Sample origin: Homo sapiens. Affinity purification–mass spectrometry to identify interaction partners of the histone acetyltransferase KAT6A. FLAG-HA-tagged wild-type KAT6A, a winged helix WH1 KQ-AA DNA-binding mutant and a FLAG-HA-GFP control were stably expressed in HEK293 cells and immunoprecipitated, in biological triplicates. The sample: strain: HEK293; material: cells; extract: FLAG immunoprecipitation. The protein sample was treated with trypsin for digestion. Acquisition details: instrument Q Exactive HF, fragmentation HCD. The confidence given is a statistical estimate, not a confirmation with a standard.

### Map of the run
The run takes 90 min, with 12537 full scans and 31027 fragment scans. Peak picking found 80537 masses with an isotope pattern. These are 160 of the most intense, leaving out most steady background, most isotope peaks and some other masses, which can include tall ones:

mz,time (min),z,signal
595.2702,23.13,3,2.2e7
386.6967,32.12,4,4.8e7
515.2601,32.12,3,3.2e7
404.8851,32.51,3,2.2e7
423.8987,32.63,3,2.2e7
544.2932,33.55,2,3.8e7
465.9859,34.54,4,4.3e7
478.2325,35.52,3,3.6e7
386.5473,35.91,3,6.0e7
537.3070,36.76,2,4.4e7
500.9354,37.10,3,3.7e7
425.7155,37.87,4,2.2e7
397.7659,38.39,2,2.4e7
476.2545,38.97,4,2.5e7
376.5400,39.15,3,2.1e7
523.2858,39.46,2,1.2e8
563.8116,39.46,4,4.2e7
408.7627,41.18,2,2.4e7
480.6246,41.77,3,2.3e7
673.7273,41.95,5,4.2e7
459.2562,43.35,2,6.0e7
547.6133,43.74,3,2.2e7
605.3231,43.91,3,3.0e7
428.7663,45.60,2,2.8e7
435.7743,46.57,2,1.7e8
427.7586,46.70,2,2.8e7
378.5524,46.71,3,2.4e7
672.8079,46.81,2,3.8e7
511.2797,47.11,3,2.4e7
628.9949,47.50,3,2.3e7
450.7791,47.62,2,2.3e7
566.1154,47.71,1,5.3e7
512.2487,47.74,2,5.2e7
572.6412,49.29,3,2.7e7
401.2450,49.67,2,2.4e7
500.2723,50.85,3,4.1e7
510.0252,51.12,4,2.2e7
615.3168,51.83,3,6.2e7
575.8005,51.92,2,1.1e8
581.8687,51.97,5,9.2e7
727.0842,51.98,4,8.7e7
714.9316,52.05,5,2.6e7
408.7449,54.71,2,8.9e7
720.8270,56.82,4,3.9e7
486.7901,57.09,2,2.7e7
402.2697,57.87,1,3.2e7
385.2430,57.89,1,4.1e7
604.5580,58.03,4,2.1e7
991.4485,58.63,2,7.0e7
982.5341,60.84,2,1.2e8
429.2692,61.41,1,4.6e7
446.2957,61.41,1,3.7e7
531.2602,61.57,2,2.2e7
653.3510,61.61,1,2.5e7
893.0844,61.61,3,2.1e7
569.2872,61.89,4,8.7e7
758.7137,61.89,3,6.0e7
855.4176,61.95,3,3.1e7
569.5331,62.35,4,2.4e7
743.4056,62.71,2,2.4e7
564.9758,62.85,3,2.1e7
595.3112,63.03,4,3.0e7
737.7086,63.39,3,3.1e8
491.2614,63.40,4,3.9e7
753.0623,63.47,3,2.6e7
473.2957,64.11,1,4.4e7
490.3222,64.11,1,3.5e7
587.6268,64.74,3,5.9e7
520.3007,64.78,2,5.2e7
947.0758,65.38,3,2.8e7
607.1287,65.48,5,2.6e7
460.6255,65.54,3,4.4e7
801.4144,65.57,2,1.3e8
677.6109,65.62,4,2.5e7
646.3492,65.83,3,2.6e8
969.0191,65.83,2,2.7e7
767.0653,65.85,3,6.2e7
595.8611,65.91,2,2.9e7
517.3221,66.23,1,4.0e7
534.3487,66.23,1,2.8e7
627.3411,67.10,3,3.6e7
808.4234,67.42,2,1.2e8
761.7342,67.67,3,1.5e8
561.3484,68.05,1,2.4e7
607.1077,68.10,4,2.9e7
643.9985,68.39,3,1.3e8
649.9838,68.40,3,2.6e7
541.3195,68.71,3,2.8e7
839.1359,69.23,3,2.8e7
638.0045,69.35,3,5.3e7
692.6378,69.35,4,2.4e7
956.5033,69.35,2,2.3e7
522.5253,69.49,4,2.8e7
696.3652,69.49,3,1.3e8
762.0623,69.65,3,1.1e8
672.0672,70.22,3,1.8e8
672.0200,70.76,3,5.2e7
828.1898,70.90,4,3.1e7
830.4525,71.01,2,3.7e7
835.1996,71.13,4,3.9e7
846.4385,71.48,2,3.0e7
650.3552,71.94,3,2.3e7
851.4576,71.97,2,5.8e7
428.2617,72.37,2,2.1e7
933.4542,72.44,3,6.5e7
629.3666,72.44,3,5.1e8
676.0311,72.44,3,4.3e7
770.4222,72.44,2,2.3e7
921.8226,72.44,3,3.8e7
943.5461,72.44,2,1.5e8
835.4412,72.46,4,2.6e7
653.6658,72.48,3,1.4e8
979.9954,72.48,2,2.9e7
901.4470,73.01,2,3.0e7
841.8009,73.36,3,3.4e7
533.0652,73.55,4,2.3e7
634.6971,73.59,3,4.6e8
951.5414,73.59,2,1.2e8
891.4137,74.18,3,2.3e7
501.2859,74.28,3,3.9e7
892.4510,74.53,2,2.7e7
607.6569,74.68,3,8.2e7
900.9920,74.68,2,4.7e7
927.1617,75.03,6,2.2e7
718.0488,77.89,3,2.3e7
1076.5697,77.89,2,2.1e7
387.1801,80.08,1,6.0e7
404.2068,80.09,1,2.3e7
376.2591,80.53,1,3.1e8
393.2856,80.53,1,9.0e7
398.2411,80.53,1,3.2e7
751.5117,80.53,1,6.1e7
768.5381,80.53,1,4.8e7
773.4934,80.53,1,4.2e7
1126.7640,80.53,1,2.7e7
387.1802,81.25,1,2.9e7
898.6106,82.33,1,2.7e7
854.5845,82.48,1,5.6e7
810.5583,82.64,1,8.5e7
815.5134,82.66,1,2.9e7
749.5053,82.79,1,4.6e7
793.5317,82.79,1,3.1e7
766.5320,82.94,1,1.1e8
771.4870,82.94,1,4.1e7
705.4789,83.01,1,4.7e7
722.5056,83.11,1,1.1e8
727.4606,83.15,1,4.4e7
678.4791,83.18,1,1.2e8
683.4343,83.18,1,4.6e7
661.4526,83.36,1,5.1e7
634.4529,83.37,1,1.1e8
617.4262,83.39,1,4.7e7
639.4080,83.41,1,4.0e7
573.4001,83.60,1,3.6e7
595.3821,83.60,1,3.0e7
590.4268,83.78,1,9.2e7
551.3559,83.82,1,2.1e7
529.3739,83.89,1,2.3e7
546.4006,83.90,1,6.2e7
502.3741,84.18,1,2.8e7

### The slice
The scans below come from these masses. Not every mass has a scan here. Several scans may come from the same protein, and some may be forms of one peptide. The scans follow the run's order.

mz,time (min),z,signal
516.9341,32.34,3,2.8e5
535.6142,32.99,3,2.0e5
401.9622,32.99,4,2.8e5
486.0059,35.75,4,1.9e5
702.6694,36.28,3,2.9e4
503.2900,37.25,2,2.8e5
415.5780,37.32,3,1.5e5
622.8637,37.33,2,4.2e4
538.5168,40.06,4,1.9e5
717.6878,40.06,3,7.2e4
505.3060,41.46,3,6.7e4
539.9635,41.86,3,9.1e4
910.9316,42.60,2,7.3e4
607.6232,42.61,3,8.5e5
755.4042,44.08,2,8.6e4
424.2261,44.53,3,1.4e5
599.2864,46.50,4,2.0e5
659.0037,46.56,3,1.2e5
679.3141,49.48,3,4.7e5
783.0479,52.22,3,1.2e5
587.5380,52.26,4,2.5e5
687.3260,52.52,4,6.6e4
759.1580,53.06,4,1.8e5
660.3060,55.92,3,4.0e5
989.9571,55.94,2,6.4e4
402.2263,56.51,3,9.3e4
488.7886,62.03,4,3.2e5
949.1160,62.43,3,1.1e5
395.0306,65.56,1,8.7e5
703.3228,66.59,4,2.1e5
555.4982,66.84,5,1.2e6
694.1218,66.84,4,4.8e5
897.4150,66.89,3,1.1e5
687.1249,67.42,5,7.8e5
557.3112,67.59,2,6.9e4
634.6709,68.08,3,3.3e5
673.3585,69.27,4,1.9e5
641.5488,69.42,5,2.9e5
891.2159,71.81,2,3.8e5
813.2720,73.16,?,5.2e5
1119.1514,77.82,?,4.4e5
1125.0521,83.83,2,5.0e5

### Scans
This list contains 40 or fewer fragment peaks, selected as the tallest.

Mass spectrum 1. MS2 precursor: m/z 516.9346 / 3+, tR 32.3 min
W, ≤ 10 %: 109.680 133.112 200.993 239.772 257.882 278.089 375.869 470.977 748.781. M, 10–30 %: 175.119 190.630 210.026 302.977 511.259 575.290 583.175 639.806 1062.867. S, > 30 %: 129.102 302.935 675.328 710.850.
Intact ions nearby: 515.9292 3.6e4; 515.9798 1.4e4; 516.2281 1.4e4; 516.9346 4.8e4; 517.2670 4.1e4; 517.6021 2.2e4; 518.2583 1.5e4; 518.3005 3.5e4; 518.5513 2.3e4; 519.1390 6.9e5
Explained peaks: 175.119 y1, 575.290 y9++, 639.806 y10++, 675.328 y11++, 710.850 y12++, 511.259 precursor-NH3+++
Match: KAAEFNSNLNRER (confidence 90%)

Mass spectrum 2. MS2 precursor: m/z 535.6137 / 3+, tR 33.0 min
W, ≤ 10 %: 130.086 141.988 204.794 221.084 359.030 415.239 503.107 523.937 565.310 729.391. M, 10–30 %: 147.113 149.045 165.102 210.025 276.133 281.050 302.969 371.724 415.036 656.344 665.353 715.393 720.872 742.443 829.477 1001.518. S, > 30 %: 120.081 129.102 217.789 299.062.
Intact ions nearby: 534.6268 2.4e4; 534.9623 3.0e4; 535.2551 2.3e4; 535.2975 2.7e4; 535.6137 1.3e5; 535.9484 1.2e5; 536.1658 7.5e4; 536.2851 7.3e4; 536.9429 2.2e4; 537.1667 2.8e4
Explained peaks: 147.113 y1, 742.443 y6, 371.724 y6++, 829.477 y7, 415.239 y7++, 1001.518 y9, 565.310 y10++, 665.353 y12++, 729.391 y13++, 276.133 b2, 129.102 y1-H2O, 130.086 y1-NH3, 656.344 y12-H2O++, 720.872 b13-H2O++, 120.081 F immonium
Match: FQEAKGDSPQEKLK (confidence 99%)

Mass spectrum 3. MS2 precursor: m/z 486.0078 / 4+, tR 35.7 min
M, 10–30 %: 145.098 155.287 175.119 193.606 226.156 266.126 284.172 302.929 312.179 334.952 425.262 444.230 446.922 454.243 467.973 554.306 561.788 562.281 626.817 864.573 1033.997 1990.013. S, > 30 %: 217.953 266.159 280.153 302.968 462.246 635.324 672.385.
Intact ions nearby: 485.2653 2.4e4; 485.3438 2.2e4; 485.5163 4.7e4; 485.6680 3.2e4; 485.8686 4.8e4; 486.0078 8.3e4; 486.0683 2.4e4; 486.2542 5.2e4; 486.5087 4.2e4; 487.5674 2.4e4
Explained peaks: 284.172 y2, 454.243 y8++, 561.788 y10++, 635.324 y11++, 462.246 b4, 280.153 b5++, 672.385 b6, 266.126 internal-QH
Match: FRASPLFSQHTAADKHK (confidence 90%)

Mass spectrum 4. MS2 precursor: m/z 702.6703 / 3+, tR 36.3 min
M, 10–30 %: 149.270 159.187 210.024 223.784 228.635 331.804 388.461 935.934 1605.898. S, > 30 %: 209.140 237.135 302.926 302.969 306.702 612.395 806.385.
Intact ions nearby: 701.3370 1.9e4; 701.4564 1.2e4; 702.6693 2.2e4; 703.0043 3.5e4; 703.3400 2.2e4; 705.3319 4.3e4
Explained peaks: 612.395 y5, 306.702 y5++, 237.135 b2, 209.140 a2
Match: HVEASGGSGPGDSGPSDPRLAR (confidence 60%)

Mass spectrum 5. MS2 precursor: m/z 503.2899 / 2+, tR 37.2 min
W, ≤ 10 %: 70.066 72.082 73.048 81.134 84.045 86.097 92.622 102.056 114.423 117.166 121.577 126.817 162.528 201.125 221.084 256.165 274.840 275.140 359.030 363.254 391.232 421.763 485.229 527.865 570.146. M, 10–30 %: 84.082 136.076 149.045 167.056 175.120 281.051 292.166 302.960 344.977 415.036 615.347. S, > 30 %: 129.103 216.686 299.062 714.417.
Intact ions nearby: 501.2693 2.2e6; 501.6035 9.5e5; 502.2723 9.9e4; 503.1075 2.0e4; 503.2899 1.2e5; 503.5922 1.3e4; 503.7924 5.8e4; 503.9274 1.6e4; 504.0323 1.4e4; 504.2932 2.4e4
Explained peaks: 175.120 y1, 615.347 y5, 714.417 y6, 421.763 y7++, 292.166 b2, 391.232 b3, 275.140 b2-NH3, 70.066 P immonium, 72.082 V immonium, 84.045 E-H2O immonium, 84.082 K-NH3 immonium, 86.097 L/I immonium, 102.056 E immonium, 136.076 Y immonium
Match: YKVLPTER (confidence 98%)

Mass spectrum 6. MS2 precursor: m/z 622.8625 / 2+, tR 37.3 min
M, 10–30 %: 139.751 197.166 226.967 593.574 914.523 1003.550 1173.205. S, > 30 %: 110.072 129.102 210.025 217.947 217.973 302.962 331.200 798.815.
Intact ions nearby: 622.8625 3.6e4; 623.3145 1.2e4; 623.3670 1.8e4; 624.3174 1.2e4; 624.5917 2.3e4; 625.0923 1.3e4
Explained peaks: 331.200 y3, 1003.550 y10, 914.523 b9, 129.102 y1-H2O
Match: KILSNSSLAPSK (confidence 60%)

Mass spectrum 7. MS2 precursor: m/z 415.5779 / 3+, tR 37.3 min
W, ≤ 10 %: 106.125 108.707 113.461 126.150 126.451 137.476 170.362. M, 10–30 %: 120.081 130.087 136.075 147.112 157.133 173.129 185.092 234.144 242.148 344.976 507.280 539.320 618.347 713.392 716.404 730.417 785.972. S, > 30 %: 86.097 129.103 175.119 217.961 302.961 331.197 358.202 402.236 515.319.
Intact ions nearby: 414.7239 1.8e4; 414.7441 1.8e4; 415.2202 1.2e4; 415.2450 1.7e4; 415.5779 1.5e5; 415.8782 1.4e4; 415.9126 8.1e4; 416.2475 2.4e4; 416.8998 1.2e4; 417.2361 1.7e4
Explained peaks: 147.112 y1, 234.144 y2, 331.197 y3, 402.236 y4, 515.319 y5, 730.417 b7, 129.103 y1-H2O, 130.087 y1-NH3, 539.320 b5-NH3, 713.392 b7-NH3, 185.092 internal-PS, 86.097 L/I immonium
Match: KILSNSSLAPSK (confidence 90%)

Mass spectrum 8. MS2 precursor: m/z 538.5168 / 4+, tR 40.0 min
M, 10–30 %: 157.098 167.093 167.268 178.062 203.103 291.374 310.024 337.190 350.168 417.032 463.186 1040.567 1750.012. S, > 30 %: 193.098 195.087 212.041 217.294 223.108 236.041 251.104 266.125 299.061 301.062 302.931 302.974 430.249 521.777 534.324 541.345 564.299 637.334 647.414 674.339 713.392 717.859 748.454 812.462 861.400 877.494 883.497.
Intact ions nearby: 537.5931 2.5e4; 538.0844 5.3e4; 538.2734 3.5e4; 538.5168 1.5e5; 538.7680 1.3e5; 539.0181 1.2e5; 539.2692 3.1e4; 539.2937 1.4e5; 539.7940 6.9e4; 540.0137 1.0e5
Explained peaks: 534.324 y5, 647.414 y6, 748.454 y7, 877.494 y8, 1040.567 y9, 564.299 y10++, 674.339 y12++, 717.859 y13++, 203.103 b2, 861.400 b9, 430.249 y8-H2O++, 157.098 b3-H2O++, 350.168 b7-H2O++
Match: TTKSPSDSGYSYETIGKTTK (confidence 99%)

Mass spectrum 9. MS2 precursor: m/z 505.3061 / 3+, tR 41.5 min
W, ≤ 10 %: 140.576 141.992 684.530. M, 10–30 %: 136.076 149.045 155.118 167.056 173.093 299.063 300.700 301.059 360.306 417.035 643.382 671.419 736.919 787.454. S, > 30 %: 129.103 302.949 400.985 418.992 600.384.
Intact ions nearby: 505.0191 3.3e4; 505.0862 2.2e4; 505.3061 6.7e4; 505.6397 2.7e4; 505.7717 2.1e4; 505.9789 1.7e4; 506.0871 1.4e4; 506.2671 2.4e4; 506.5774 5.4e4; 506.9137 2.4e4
Explained peaks: 600.384 y5, 300.700 y5++, 671.419 y6, 643.382 b6
Match: KILSNSSLAPSKLR (confidence 60%)

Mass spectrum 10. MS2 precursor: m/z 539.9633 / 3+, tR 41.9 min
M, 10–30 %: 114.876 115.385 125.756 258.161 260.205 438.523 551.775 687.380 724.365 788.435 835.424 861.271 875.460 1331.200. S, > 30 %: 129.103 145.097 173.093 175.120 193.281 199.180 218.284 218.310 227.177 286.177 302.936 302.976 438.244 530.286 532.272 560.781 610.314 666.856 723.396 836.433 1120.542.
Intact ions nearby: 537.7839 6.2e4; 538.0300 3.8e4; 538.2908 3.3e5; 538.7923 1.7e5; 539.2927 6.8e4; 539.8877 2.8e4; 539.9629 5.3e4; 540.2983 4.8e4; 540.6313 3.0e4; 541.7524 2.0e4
Explained peaks: 175.120 y1, 687.380 y5, 788.435 y6, 875.460 y7, 438.244 y7++, 532.272 y9++, 1120.542 y10, 560.781 y10++, 610.314 y11++, 666.856 y12++, 723.396 y13++, 173.093 b2, 286.177 b3, 551.775 y10-H2O++, 145.097 a2, 199.180 internal-IL-CO, 227.177 internal-IL
Match: TAILVGGMSTQKQQR (confidence 99%)

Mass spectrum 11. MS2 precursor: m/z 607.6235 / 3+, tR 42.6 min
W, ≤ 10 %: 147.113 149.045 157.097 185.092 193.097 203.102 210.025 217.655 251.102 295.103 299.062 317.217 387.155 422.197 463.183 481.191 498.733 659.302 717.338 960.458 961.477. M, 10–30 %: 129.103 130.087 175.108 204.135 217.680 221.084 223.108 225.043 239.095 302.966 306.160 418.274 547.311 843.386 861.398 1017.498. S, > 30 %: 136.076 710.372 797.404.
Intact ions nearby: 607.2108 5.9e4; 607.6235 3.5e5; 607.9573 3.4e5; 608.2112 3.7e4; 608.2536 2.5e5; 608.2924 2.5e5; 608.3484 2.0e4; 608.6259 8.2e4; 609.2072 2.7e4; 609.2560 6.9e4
Against scan 8, the neutral mass is about 330.19 Da lighter. Recurring here: that scan's b2 and b9. Moved by the same mass: that scan's y5 to 204.135 (y2 here), y6 to 317.217 (y3 here), y7 to 418.274 (y4 here), y8 to 547.311 (y5 here), y9 to 710.372 (y6 here).
Explained peaks: 147.113 y1, 204.135 y2, 317.217 y3, 418.274 y4, 547.311 y5, 710.372 y6, 797.404 y7, 960.458 y8, 1017.498 y9, 203.102 b2, 717.338 b7, 861.398 b9, 129.103 y1-H2O, 130.087 y1-NH3, 185.092 b2-H2O, 157.097 b3-H2O++, 843.386 b9-H2O, 422.197 b9-H2O++, 175.108 a2, 223.108 internal-YS-CO, 251.102 internal-YS, 387.155 internal-SPSD, 481.191 internal-SYET, 136.076 Y immonium
Match: TTKSPSDSGYSYETIGK (confidence 99%)

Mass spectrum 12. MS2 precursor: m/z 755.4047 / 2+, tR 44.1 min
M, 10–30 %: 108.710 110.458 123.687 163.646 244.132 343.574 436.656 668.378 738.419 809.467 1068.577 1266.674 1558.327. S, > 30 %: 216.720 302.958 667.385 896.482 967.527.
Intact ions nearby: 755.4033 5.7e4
Explained peaks: 667.385 y6, 738.419 y7, 809.467 y8, 896.482 y9, 967.527 y10, 1068.577 y11, 1266.674 y13, 244.132 b3
Match: TAAPTTASAAPQGPLR (confidence 90%)

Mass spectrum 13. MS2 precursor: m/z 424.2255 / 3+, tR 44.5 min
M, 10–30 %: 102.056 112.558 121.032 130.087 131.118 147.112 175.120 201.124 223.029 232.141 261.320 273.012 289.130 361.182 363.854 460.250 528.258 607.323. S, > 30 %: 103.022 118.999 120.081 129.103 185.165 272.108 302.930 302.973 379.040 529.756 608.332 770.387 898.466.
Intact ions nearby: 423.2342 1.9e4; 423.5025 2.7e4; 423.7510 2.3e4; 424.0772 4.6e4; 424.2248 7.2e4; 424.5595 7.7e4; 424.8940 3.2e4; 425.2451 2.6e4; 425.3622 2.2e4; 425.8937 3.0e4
Explained peaks: 175.120 y1, 232.141 y2, 361.182 y3, 460.250 y4, 607.323 y5, 770.387 y6, 898.466 y7, 529.756 y8++, 185.165 a2, 102.056 E immonium, 120.081 F immonium
Match: VIC[Carbamidomethyl]KYFVEGR (confidence 99%)

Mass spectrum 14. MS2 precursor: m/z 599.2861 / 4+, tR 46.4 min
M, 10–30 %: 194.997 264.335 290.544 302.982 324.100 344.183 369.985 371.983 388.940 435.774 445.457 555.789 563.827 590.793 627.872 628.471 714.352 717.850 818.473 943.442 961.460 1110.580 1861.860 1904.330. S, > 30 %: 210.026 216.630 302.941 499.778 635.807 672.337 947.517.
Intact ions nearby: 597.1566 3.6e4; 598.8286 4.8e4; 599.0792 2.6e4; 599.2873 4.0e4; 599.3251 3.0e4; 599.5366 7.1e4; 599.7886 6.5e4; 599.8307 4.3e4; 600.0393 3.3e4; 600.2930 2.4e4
Explained peaks: 818.473 y7, 947.517 y8, 1110.580 y9, 555.789 y9++, 635.807 y10++, 672.337 b6, 961.460 b9, 943.442 b9-H2O
Match: TTRTPDTSTYC[Carbamidomethyl]YETAEKITR (confidence 90%)

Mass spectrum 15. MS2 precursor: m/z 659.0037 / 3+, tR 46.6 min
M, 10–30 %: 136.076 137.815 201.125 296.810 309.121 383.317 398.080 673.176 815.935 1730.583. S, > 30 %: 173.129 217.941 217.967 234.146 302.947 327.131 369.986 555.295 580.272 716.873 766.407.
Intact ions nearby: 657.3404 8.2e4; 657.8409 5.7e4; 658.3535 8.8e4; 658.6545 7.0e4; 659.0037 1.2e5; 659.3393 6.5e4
Explained peaks: 234.146 y2, 716.873 y13++, 766.407 y14++, 815.935 y15++, 327.131 b3-H2O
Match: ESQVVSENGQEKVVDLSK (confidence 60%)

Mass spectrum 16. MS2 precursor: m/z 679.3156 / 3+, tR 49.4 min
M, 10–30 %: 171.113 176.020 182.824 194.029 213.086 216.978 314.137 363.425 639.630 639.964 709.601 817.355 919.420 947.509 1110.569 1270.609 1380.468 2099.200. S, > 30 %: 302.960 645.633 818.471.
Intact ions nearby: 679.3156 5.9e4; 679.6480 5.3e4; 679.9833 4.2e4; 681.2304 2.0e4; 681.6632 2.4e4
Relative to scan 14, the neutral mass is about 358.19 Da lighter. Shared peaks include that scan's y7, y8 and y9.
Explained peaks: 818.471 y7, 947.509 y8, 1110.569 y9, 1270.609 y10, 919.420 y15++, 645.633 y16+++, 314.137 b3, 171.113 a2
Match: TPDTSTYC[Carbamidomethyl]YETAEKITR (confidence 90%)

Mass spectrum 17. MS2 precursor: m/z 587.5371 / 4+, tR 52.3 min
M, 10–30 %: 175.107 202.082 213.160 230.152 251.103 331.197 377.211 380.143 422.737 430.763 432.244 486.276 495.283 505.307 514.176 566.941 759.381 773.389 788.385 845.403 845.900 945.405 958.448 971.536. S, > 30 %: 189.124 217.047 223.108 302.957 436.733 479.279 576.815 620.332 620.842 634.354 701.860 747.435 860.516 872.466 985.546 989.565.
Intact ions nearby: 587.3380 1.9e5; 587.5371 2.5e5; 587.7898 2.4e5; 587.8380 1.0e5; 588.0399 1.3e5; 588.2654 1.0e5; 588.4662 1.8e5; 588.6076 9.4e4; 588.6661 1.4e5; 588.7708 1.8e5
Explained peaks: 377.211 y3, 505.307 y4, 634.354 y5, 747.435 y6, 860.516 y7, 430.763 y7++, 989.565 y8, 495.283 y8++, 576.815 y9++, 620.332 y10++, 701.860 y11++, 759.381 y12++, 845.403 y14++, 958.448 y16++, 331.197 b3, 432.244 b4, 945.405 b9, 971.536 y8-H2O, 486.276 y8-H2O++, 175.107 a2, 223.108 internal-YS-CO, 230.152 internal-TK, 251.103 internal-YS, 380.143 internal-SYE, 514.176 internal-PEDGD, 845.900 y14++ M+1
Match: TTKTPEDGDYSYEIIEKTTR (confidence 99%)

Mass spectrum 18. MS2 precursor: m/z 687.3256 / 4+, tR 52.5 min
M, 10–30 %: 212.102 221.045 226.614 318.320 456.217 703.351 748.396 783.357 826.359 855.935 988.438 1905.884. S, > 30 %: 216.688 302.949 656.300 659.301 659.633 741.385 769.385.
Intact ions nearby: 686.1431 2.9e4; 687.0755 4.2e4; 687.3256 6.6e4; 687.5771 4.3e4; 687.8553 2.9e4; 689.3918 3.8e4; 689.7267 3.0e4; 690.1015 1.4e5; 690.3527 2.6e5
Explained peaks: 748.396 y6, 826.359 y16++, 988.438 y20++, 659.301 y20+++, 456.217 b4, 656.300 b6, 769.385 b7, 741.385 a7, 212.102 internal-PGG, 659.633 y20+++ M+1
Match: RSPDEALPGGLSGC[Carbamidomethyl]SSGSGHSPYALER with an M+2 precursor (confidence 60%)

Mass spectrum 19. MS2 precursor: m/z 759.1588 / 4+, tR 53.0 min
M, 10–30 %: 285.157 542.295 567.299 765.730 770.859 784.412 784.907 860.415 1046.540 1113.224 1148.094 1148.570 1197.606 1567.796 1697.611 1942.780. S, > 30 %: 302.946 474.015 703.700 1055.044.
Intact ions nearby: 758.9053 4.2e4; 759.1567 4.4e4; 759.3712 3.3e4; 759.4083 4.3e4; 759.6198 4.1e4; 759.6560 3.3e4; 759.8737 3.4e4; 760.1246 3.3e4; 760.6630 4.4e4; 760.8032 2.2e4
Explained peaks: 1567.796 y15, 784.412 y15++, 1055.044 y21++, 703.700 y21+++, 1148.094 y23++, 765.730 y23+++, 1197.606 y24++, 1046.540 y21-NH3++, 285.157 internal-AVN, 542.295 internal-PGTASK, 784.907 y15++ M+1
Match: VAVNALAVGEPGTASKPASPIGGPTQEEKTR with an M+1 precursor (confidence 60%)

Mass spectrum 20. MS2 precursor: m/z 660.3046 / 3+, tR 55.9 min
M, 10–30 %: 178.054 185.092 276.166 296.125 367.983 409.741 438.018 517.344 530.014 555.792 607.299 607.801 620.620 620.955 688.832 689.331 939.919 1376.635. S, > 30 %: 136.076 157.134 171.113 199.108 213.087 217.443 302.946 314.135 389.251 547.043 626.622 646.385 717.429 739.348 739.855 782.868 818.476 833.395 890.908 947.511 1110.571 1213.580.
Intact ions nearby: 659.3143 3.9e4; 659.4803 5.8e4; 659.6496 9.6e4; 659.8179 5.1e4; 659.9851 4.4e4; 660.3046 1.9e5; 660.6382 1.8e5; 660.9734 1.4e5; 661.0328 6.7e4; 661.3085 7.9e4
Against scan 16, this peptide measures about 57.03 Da lighter. Recurring here: scan 16's b3, y7, y8 and y9. Moved by the same mass, divided by the ion's charge: scan 16's y10 to 1213.580, y15++ to 890.908, y16+++ to 626.622.
Explained peaks: 276.166 y2, 389.251 y3, 517.344 y4, 646.385 y5, 717.429 y6, 818.476 y7, 409.741 y7++, 947.511 y8, 1110.571 y9, 555.792 y9++, 1213.580 y10, 607.299 y10++, 1376.635 y11, 688.832 y11++, 739.348 y12++, 782.868 y13++, 833.395 y14++, 890.908 y15++, 626.622 y16+++, 199.108 b2, 314.135 b3, 296.125 b3-H2O, 171.113 a2, 185.092 internal-PD-CO, 213.087 internal-PD, 136.076 Y immonium, 607.801 y10++ M+1, 689.331 y11++ M+1, 739.855 y12++ M+1
Match: TPDTSTYCYETAEKITR (confidence 99%)

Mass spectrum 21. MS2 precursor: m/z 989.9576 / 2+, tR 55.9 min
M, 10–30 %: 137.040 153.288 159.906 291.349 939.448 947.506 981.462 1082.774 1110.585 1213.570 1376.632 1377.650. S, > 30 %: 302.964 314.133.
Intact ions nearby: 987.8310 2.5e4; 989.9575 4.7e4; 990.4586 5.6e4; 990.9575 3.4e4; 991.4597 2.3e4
The same neutral mass as scan 20, at another charge and at about the same time. Recurring here: scan 20's b3, y8, y9, y10 and y11.
Explained peaks: 947.506 y8, 1110.585 y9, 1213.570 y10, 1376.632 y11, 939.448 y16++, 314.133 b3, 981.462 precursor-NH3++
Match: TPDTSTYCYETAEKITR (confidence 90%)

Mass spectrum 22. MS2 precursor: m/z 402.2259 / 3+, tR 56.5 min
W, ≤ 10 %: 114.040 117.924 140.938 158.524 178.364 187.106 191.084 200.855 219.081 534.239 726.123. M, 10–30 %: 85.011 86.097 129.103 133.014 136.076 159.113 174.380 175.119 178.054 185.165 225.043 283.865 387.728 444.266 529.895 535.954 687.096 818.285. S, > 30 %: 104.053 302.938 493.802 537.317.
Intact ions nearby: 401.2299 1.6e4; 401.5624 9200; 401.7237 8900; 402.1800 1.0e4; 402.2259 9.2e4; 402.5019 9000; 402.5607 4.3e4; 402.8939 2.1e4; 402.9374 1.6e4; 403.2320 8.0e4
Explained peaks: 175.119 y1, 387.728 y6++, 444.266 y7++, 493.802 y8++, 537.317 y9++, 219.081 b2, 191.084 a2, 86.097 L/I immonium, 104.053 M immonium
Match: MSVLNMVVRR (confidence 99%)

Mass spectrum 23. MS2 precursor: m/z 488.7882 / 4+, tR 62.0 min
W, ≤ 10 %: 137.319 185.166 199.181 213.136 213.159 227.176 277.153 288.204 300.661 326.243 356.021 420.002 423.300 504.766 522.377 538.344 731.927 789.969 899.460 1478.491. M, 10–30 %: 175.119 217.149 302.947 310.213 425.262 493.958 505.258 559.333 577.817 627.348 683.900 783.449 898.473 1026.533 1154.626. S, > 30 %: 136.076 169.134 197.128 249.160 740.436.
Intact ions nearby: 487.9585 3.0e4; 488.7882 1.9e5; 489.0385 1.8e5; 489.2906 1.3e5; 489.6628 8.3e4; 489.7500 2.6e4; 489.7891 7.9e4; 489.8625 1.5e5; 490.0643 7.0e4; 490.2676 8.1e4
Explained peaks: 175.119 y1, 288.204 y2, 425.262 y3, 213.136 y3++, 538.344 y4, 783.449 y7, 898.473 y8, 1026.533 y9, 1154.626 y10, 577.817 y10++, 627.348 y11++, 683.900 y12++, 740.436 y13++, 493.958 y13+++, 789.969 y14++, 559.333 y15+++, 277.153 b2, 504.766 y9-H2O++, 505.258 y9-NH3++, 731.927 y13-NH3++, 249.160 a2, 169.134 internal-PV-CO, 185.166 internal-VL-CO, 197.128 internal-PV, 199.181 internal-LL-CO, 213.159 internal-VL, 227.176 internal-LL, 310.213 internal-PVL, 326.243 internal-VLL, 423.300 internal-PVLL, 136.076 Y immonium
Match: LYPVLLVKQDGSTIHIR (confidence 99%)

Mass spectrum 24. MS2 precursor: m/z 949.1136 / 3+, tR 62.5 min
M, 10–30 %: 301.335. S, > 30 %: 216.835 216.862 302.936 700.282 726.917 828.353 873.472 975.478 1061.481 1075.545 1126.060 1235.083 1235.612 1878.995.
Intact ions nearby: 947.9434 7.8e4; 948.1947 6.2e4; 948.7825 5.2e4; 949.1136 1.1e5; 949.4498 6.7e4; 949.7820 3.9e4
Explained peaks: 975.478 y18++, 1075.545 y20++, 1126.060 y21++, 1235.083 y23++
Match: SC[Carbamidomethyl]QSMTSLFSNTVSPTQDGTSSLPRR with an M+1 precursor (confidence 60%)

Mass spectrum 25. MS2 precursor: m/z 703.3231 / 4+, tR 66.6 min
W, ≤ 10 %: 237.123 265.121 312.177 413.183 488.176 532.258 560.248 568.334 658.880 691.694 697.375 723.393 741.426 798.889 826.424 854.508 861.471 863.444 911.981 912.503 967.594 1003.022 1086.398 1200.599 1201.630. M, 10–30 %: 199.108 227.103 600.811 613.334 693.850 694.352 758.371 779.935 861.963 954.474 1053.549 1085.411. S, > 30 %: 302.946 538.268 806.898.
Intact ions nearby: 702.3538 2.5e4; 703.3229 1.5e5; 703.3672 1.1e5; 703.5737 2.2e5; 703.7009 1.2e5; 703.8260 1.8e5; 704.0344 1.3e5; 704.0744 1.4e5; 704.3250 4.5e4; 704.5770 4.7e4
Explained peaks: 312.177 y2, 568.334 y4, 697.375 y5, 826.424 y6, 954.474 y7, 1053.549 y8, 1200.599 y9, 600.811 y9++, 693.850 y10++, 758.371 y11++, 806.898 y12++, 538.268 y12+++, 863.444 y13++, 265.121 b2, 1085.411 b9, 237.123 a2, 199.108 internal-PE-CO, 227.103 internal-PE, 413.183 internal-PEW, 560.248 internal-PEWF, 694.352 y10++ M+1
Match: YTFNEDEGELPEWFVQEEKQHR (confidence 99%)

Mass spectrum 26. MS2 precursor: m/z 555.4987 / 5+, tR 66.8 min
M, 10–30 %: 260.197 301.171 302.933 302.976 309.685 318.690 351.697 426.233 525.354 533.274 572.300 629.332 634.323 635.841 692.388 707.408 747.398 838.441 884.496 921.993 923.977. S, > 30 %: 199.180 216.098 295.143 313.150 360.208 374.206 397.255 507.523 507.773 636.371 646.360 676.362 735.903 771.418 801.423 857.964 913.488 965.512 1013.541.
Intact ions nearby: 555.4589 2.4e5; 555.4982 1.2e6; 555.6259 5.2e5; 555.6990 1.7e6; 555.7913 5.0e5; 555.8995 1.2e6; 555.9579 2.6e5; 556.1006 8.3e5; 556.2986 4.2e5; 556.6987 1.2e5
Explained peaks: 260.197 y2, 397.255 y3, 525.354 y4, 771.418 y6, 884.496 y7, 1013.541 y8, 635.841 y10++, 692.388 y11++, 735.903 y12++, 801.423 y13++, 857.964 y14++, 921.993 y15++, 965.512 y16++, 676.362 y17+++, 533.274 b4, 646.360 b5, 747.398 b6, 374.206 b6++, 629.332 b5-NH3, 913.488 b8-H2O, 216.098 internal-SQ, 295.143 internal-PSQ-H2O, 313.150 internal-PSQ, 426.233 internal-PSQI
Match: FKEQLTPSQIMSLEKEIMDKHLK (confidence 99%)

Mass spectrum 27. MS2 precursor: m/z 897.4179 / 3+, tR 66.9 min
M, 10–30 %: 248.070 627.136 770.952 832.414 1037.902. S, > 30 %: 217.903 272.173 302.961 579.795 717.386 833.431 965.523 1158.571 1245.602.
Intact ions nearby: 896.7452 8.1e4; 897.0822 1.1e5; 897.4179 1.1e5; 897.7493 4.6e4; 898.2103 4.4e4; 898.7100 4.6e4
Explained peaks: 272.173 y2, 717.386 y7, 832.414 y8, 1158.571 y11, 579.795 y11++, 1245.602 y12, 248.070 b2
Match: SC[Carbamidomethyl]QSMTSLFSNTVSPTQDGTSSLPR with an M+2 precursor (confidence 90%)

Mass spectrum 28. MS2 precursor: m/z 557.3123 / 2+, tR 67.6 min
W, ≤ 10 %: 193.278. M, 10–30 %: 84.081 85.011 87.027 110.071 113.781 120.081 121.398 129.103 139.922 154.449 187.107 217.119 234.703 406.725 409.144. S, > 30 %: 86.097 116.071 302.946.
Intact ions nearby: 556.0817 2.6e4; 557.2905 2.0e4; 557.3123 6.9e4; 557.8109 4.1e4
Explained peaks: 116.071 y1, 217.119 y2, 187.107 b2, 86.097 L/I immonium
Match: VSPLNLSSVTP (confidence 90%)

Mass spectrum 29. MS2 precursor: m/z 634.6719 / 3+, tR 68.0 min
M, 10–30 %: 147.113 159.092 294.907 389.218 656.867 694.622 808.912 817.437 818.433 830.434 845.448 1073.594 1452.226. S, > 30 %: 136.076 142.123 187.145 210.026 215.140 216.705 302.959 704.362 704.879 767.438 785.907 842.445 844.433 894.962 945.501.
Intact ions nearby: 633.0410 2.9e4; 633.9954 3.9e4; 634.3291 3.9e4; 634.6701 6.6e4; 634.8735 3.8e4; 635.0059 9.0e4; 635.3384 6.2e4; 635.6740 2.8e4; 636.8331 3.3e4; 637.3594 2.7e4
Explained peaks: 147.113 y1, 704.362 y8, 817.437 y9, 945.501 y11, 1073.594 y12, 808.912 y16++, 844.433 y17++, 894.962 y18++, 215.140 b2, 187.145 a2, 159.092 W immonium
Match: LTADELWKGALAETGAGAK (confidence 90%)

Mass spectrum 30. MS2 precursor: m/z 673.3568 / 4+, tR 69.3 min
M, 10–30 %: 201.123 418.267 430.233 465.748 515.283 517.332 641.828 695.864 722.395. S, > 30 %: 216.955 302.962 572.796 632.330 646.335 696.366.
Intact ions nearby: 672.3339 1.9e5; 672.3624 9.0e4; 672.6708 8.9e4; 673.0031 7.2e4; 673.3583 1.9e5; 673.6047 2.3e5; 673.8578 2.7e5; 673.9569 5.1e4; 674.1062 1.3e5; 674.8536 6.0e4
Explained peaks: 418.267 y4, 517.332 y5, 722.395 b6, 430.233 b7++, 465.748 b8++, 515.283 b9++, 572.796 b10++, 646.335 b11++, 695.864 b12++, 201.123 y4-NH3++, 641.828 y12-H2O++
Match: RAYLFAHAVDFVPSEENNLVGTLK (confidence 90%)

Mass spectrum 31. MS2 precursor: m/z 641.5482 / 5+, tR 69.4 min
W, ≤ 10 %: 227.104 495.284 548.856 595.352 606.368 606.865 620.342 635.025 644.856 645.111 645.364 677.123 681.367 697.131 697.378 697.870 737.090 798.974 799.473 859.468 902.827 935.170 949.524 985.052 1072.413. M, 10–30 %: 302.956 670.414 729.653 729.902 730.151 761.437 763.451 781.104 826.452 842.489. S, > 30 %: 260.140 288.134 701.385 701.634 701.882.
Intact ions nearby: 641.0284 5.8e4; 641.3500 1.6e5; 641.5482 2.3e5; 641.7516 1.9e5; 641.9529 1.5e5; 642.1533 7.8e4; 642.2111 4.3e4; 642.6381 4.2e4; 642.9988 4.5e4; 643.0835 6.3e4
Explained peaks: 548.856 y9++, 606.368 y10++, 670.414 y11++, 763.451 y12++, 798.974 y13++, 842.489 y14++, 949.524 y16++, 985.052 y17++, 826.452 y21+++, 859.468 y22+++, 288.134 b2, 260.140 a2, 606.865 y10++ M+1, 799.473 y13++ M+1
Match: TWIPEVHDQKADVSAWKDLFVPRPVLR with an M+1 precursor (confidence 85%)

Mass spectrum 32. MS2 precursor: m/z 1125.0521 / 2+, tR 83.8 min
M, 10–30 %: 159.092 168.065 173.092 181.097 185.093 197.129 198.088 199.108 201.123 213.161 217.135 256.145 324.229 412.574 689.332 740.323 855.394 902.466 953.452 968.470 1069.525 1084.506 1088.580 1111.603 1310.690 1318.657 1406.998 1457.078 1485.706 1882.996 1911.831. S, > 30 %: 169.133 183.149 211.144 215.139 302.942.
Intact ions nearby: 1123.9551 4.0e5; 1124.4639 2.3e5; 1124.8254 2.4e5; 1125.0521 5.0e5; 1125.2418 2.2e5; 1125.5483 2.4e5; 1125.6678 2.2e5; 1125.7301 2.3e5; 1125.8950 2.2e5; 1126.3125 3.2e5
Explained peaks: nothing assigned
Match: none found

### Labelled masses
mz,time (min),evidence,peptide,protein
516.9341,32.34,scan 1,KAAEFNSNLNRER,PHF10
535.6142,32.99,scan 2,FQEAKGDSPQEKLK,TFAM
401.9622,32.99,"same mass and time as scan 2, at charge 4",FQEAKGDSPQEKLK,TFAM
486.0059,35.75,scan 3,FRASPLFSQHTAADKHK,TSR1
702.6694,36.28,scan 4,HVEASGGSGPGDSGPSDPRLAR (uncertain),"ZC3H4, if the peptide is right"
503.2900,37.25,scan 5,YKVLPTER,PHF10
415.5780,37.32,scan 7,KILSNSSLAPSK,ZBED5
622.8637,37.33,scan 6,KILSNSSLAPSK (uncertain),"ZBED5, if the peptide is right"
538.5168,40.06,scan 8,TTKSPSDSGYSYETIGKTTK,MAP1B
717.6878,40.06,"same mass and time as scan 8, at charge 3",TTKSPSDSGYSYETIGKTTK,MAP1B
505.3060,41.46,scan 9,KILSNSSLAPSKLR (uncertain),"ZBED5, if the peptide is right"
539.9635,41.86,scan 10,TAILVGGMSTQKQQR,DDX24
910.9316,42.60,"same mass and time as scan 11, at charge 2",TTKSPSDSGYSYETIGK,MAP1B
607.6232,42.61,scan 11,TTKSPSDSGYSYETIGK,MAP1B
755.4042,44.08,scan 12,TAAPTTASAAPQGPLR,EP400
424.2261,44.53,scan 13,VIC[Carbamidomethyl]KYFVEGR,ZC3H4
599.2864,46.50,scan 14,TTRTPDTSTYC[Carbamidomethyl]YETAEKITR,MAP1B
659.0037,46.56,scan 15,ESQVVSENGQEKVVDLSK (uncertain),"CHD7, if the peptide is right"
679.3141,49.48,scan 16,TPDTSTYC[Carbamidomethyl]YETAEKITR,MAP1B
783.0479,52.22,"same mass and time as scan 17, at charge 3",TTKTPEDGDYSYEIIEKTTR,MAP1B
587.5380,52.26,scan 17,TTKTPEDGDYSYEIIEKTTR,MAP1B
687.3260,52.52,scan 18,RSPDEALPGGLSGC[Carbamidomethyl]SSGSGHSPYALER with an M+2 precursor (uncertain),"PRRC2B, if the peptide is right"
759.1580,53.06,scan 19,VAVNALAVGEPGTASKPASPIGGPTQEEKTR with an M+1 precursor (uncertain),"EP400, if the peptide is right"
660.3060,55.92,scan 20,TPDTSTYCYETAEKITR,MAP1B
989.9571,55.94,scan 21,TPDTSTYCYETAEKITR,MAP1B
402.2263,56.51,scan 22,MSVLNMVVRR,TSR1
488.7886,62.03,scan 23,LYPVLLVKQDGSTIHIR,MRPL55
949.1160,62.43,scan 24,SC[Carbamidomethyl]QSMTSLFSNTVSPTQDGTSSLPRR with an M+1 precursor (uncertain),"TTC28, if the peptide is right"
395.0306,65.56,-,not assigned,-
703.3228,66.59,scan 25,YTFNEDEGELPEWFVQEEKQHR,FTSJ3
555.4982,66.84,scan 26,FKEQLTPSQIMSLEKEIMDKHLK,TFAM
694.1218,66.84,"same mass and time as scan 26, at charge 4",FKEQLTPSQIMSLEKEIMDKHLK,TFAM
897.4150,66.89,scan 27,SC[Carbamidomethyl]QSMTSLFSNTVSPTQDGTSSLPR with an M+2 precursor,TTC28
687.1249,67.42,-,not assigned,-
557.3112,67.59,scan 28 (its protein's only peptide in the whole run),VSPLNLSSVTP,CDC23 (rests on one peptide)
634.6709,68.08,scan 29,LTADELWKGALAETGAGAK,MRPS5
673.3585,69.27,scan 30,RAYLFAHAVDFVPSEENNLVGTLK,TSR1
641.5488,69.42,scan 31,TWIPEVHDQKADVSAWKDLFVPRPVLR with an M+1 precursor,DDX24
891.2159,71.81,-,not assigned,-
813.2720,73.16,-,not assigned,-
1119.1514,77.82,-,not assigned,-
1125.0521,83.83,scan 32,not assigned,-

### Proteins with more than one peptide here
- Scans 1 and 5: 2 peptides of PHD finger protein 10 (PHF10, Q8WUB8). These scans cover residues 206-218 and 240-247 of its 498 residues.
- Scans 2 and 26: 2 peptides of Transcription factor A, mitochondrial (TFAM, Q00059). These scans cover residues 117-139 and 170-183 of its 246 residues.
- Scans 3, 22 and 30: 3 peptides of Pre-rRNA-processing protein TSR1 homolog (TSR1, Q2NL82). These scans cover residues 250-273, 591-600 and 623-639 of its 804 residues.
- Scans 8, 11, 14, 16, 17, 20 and 21: 5 peptides of Microtubule-associated protein 1B (MAP1B, P46821). These scans cover residues 1912-1948 and 2031-2050 of its 2468 residues.
- Scans 10 and 31: 2 peptides of ATP-dependent RNA helicase DDX24 (DDX24, Q9GZR7). These scans cover residues 179-205 and 418-432 of its 859 residues.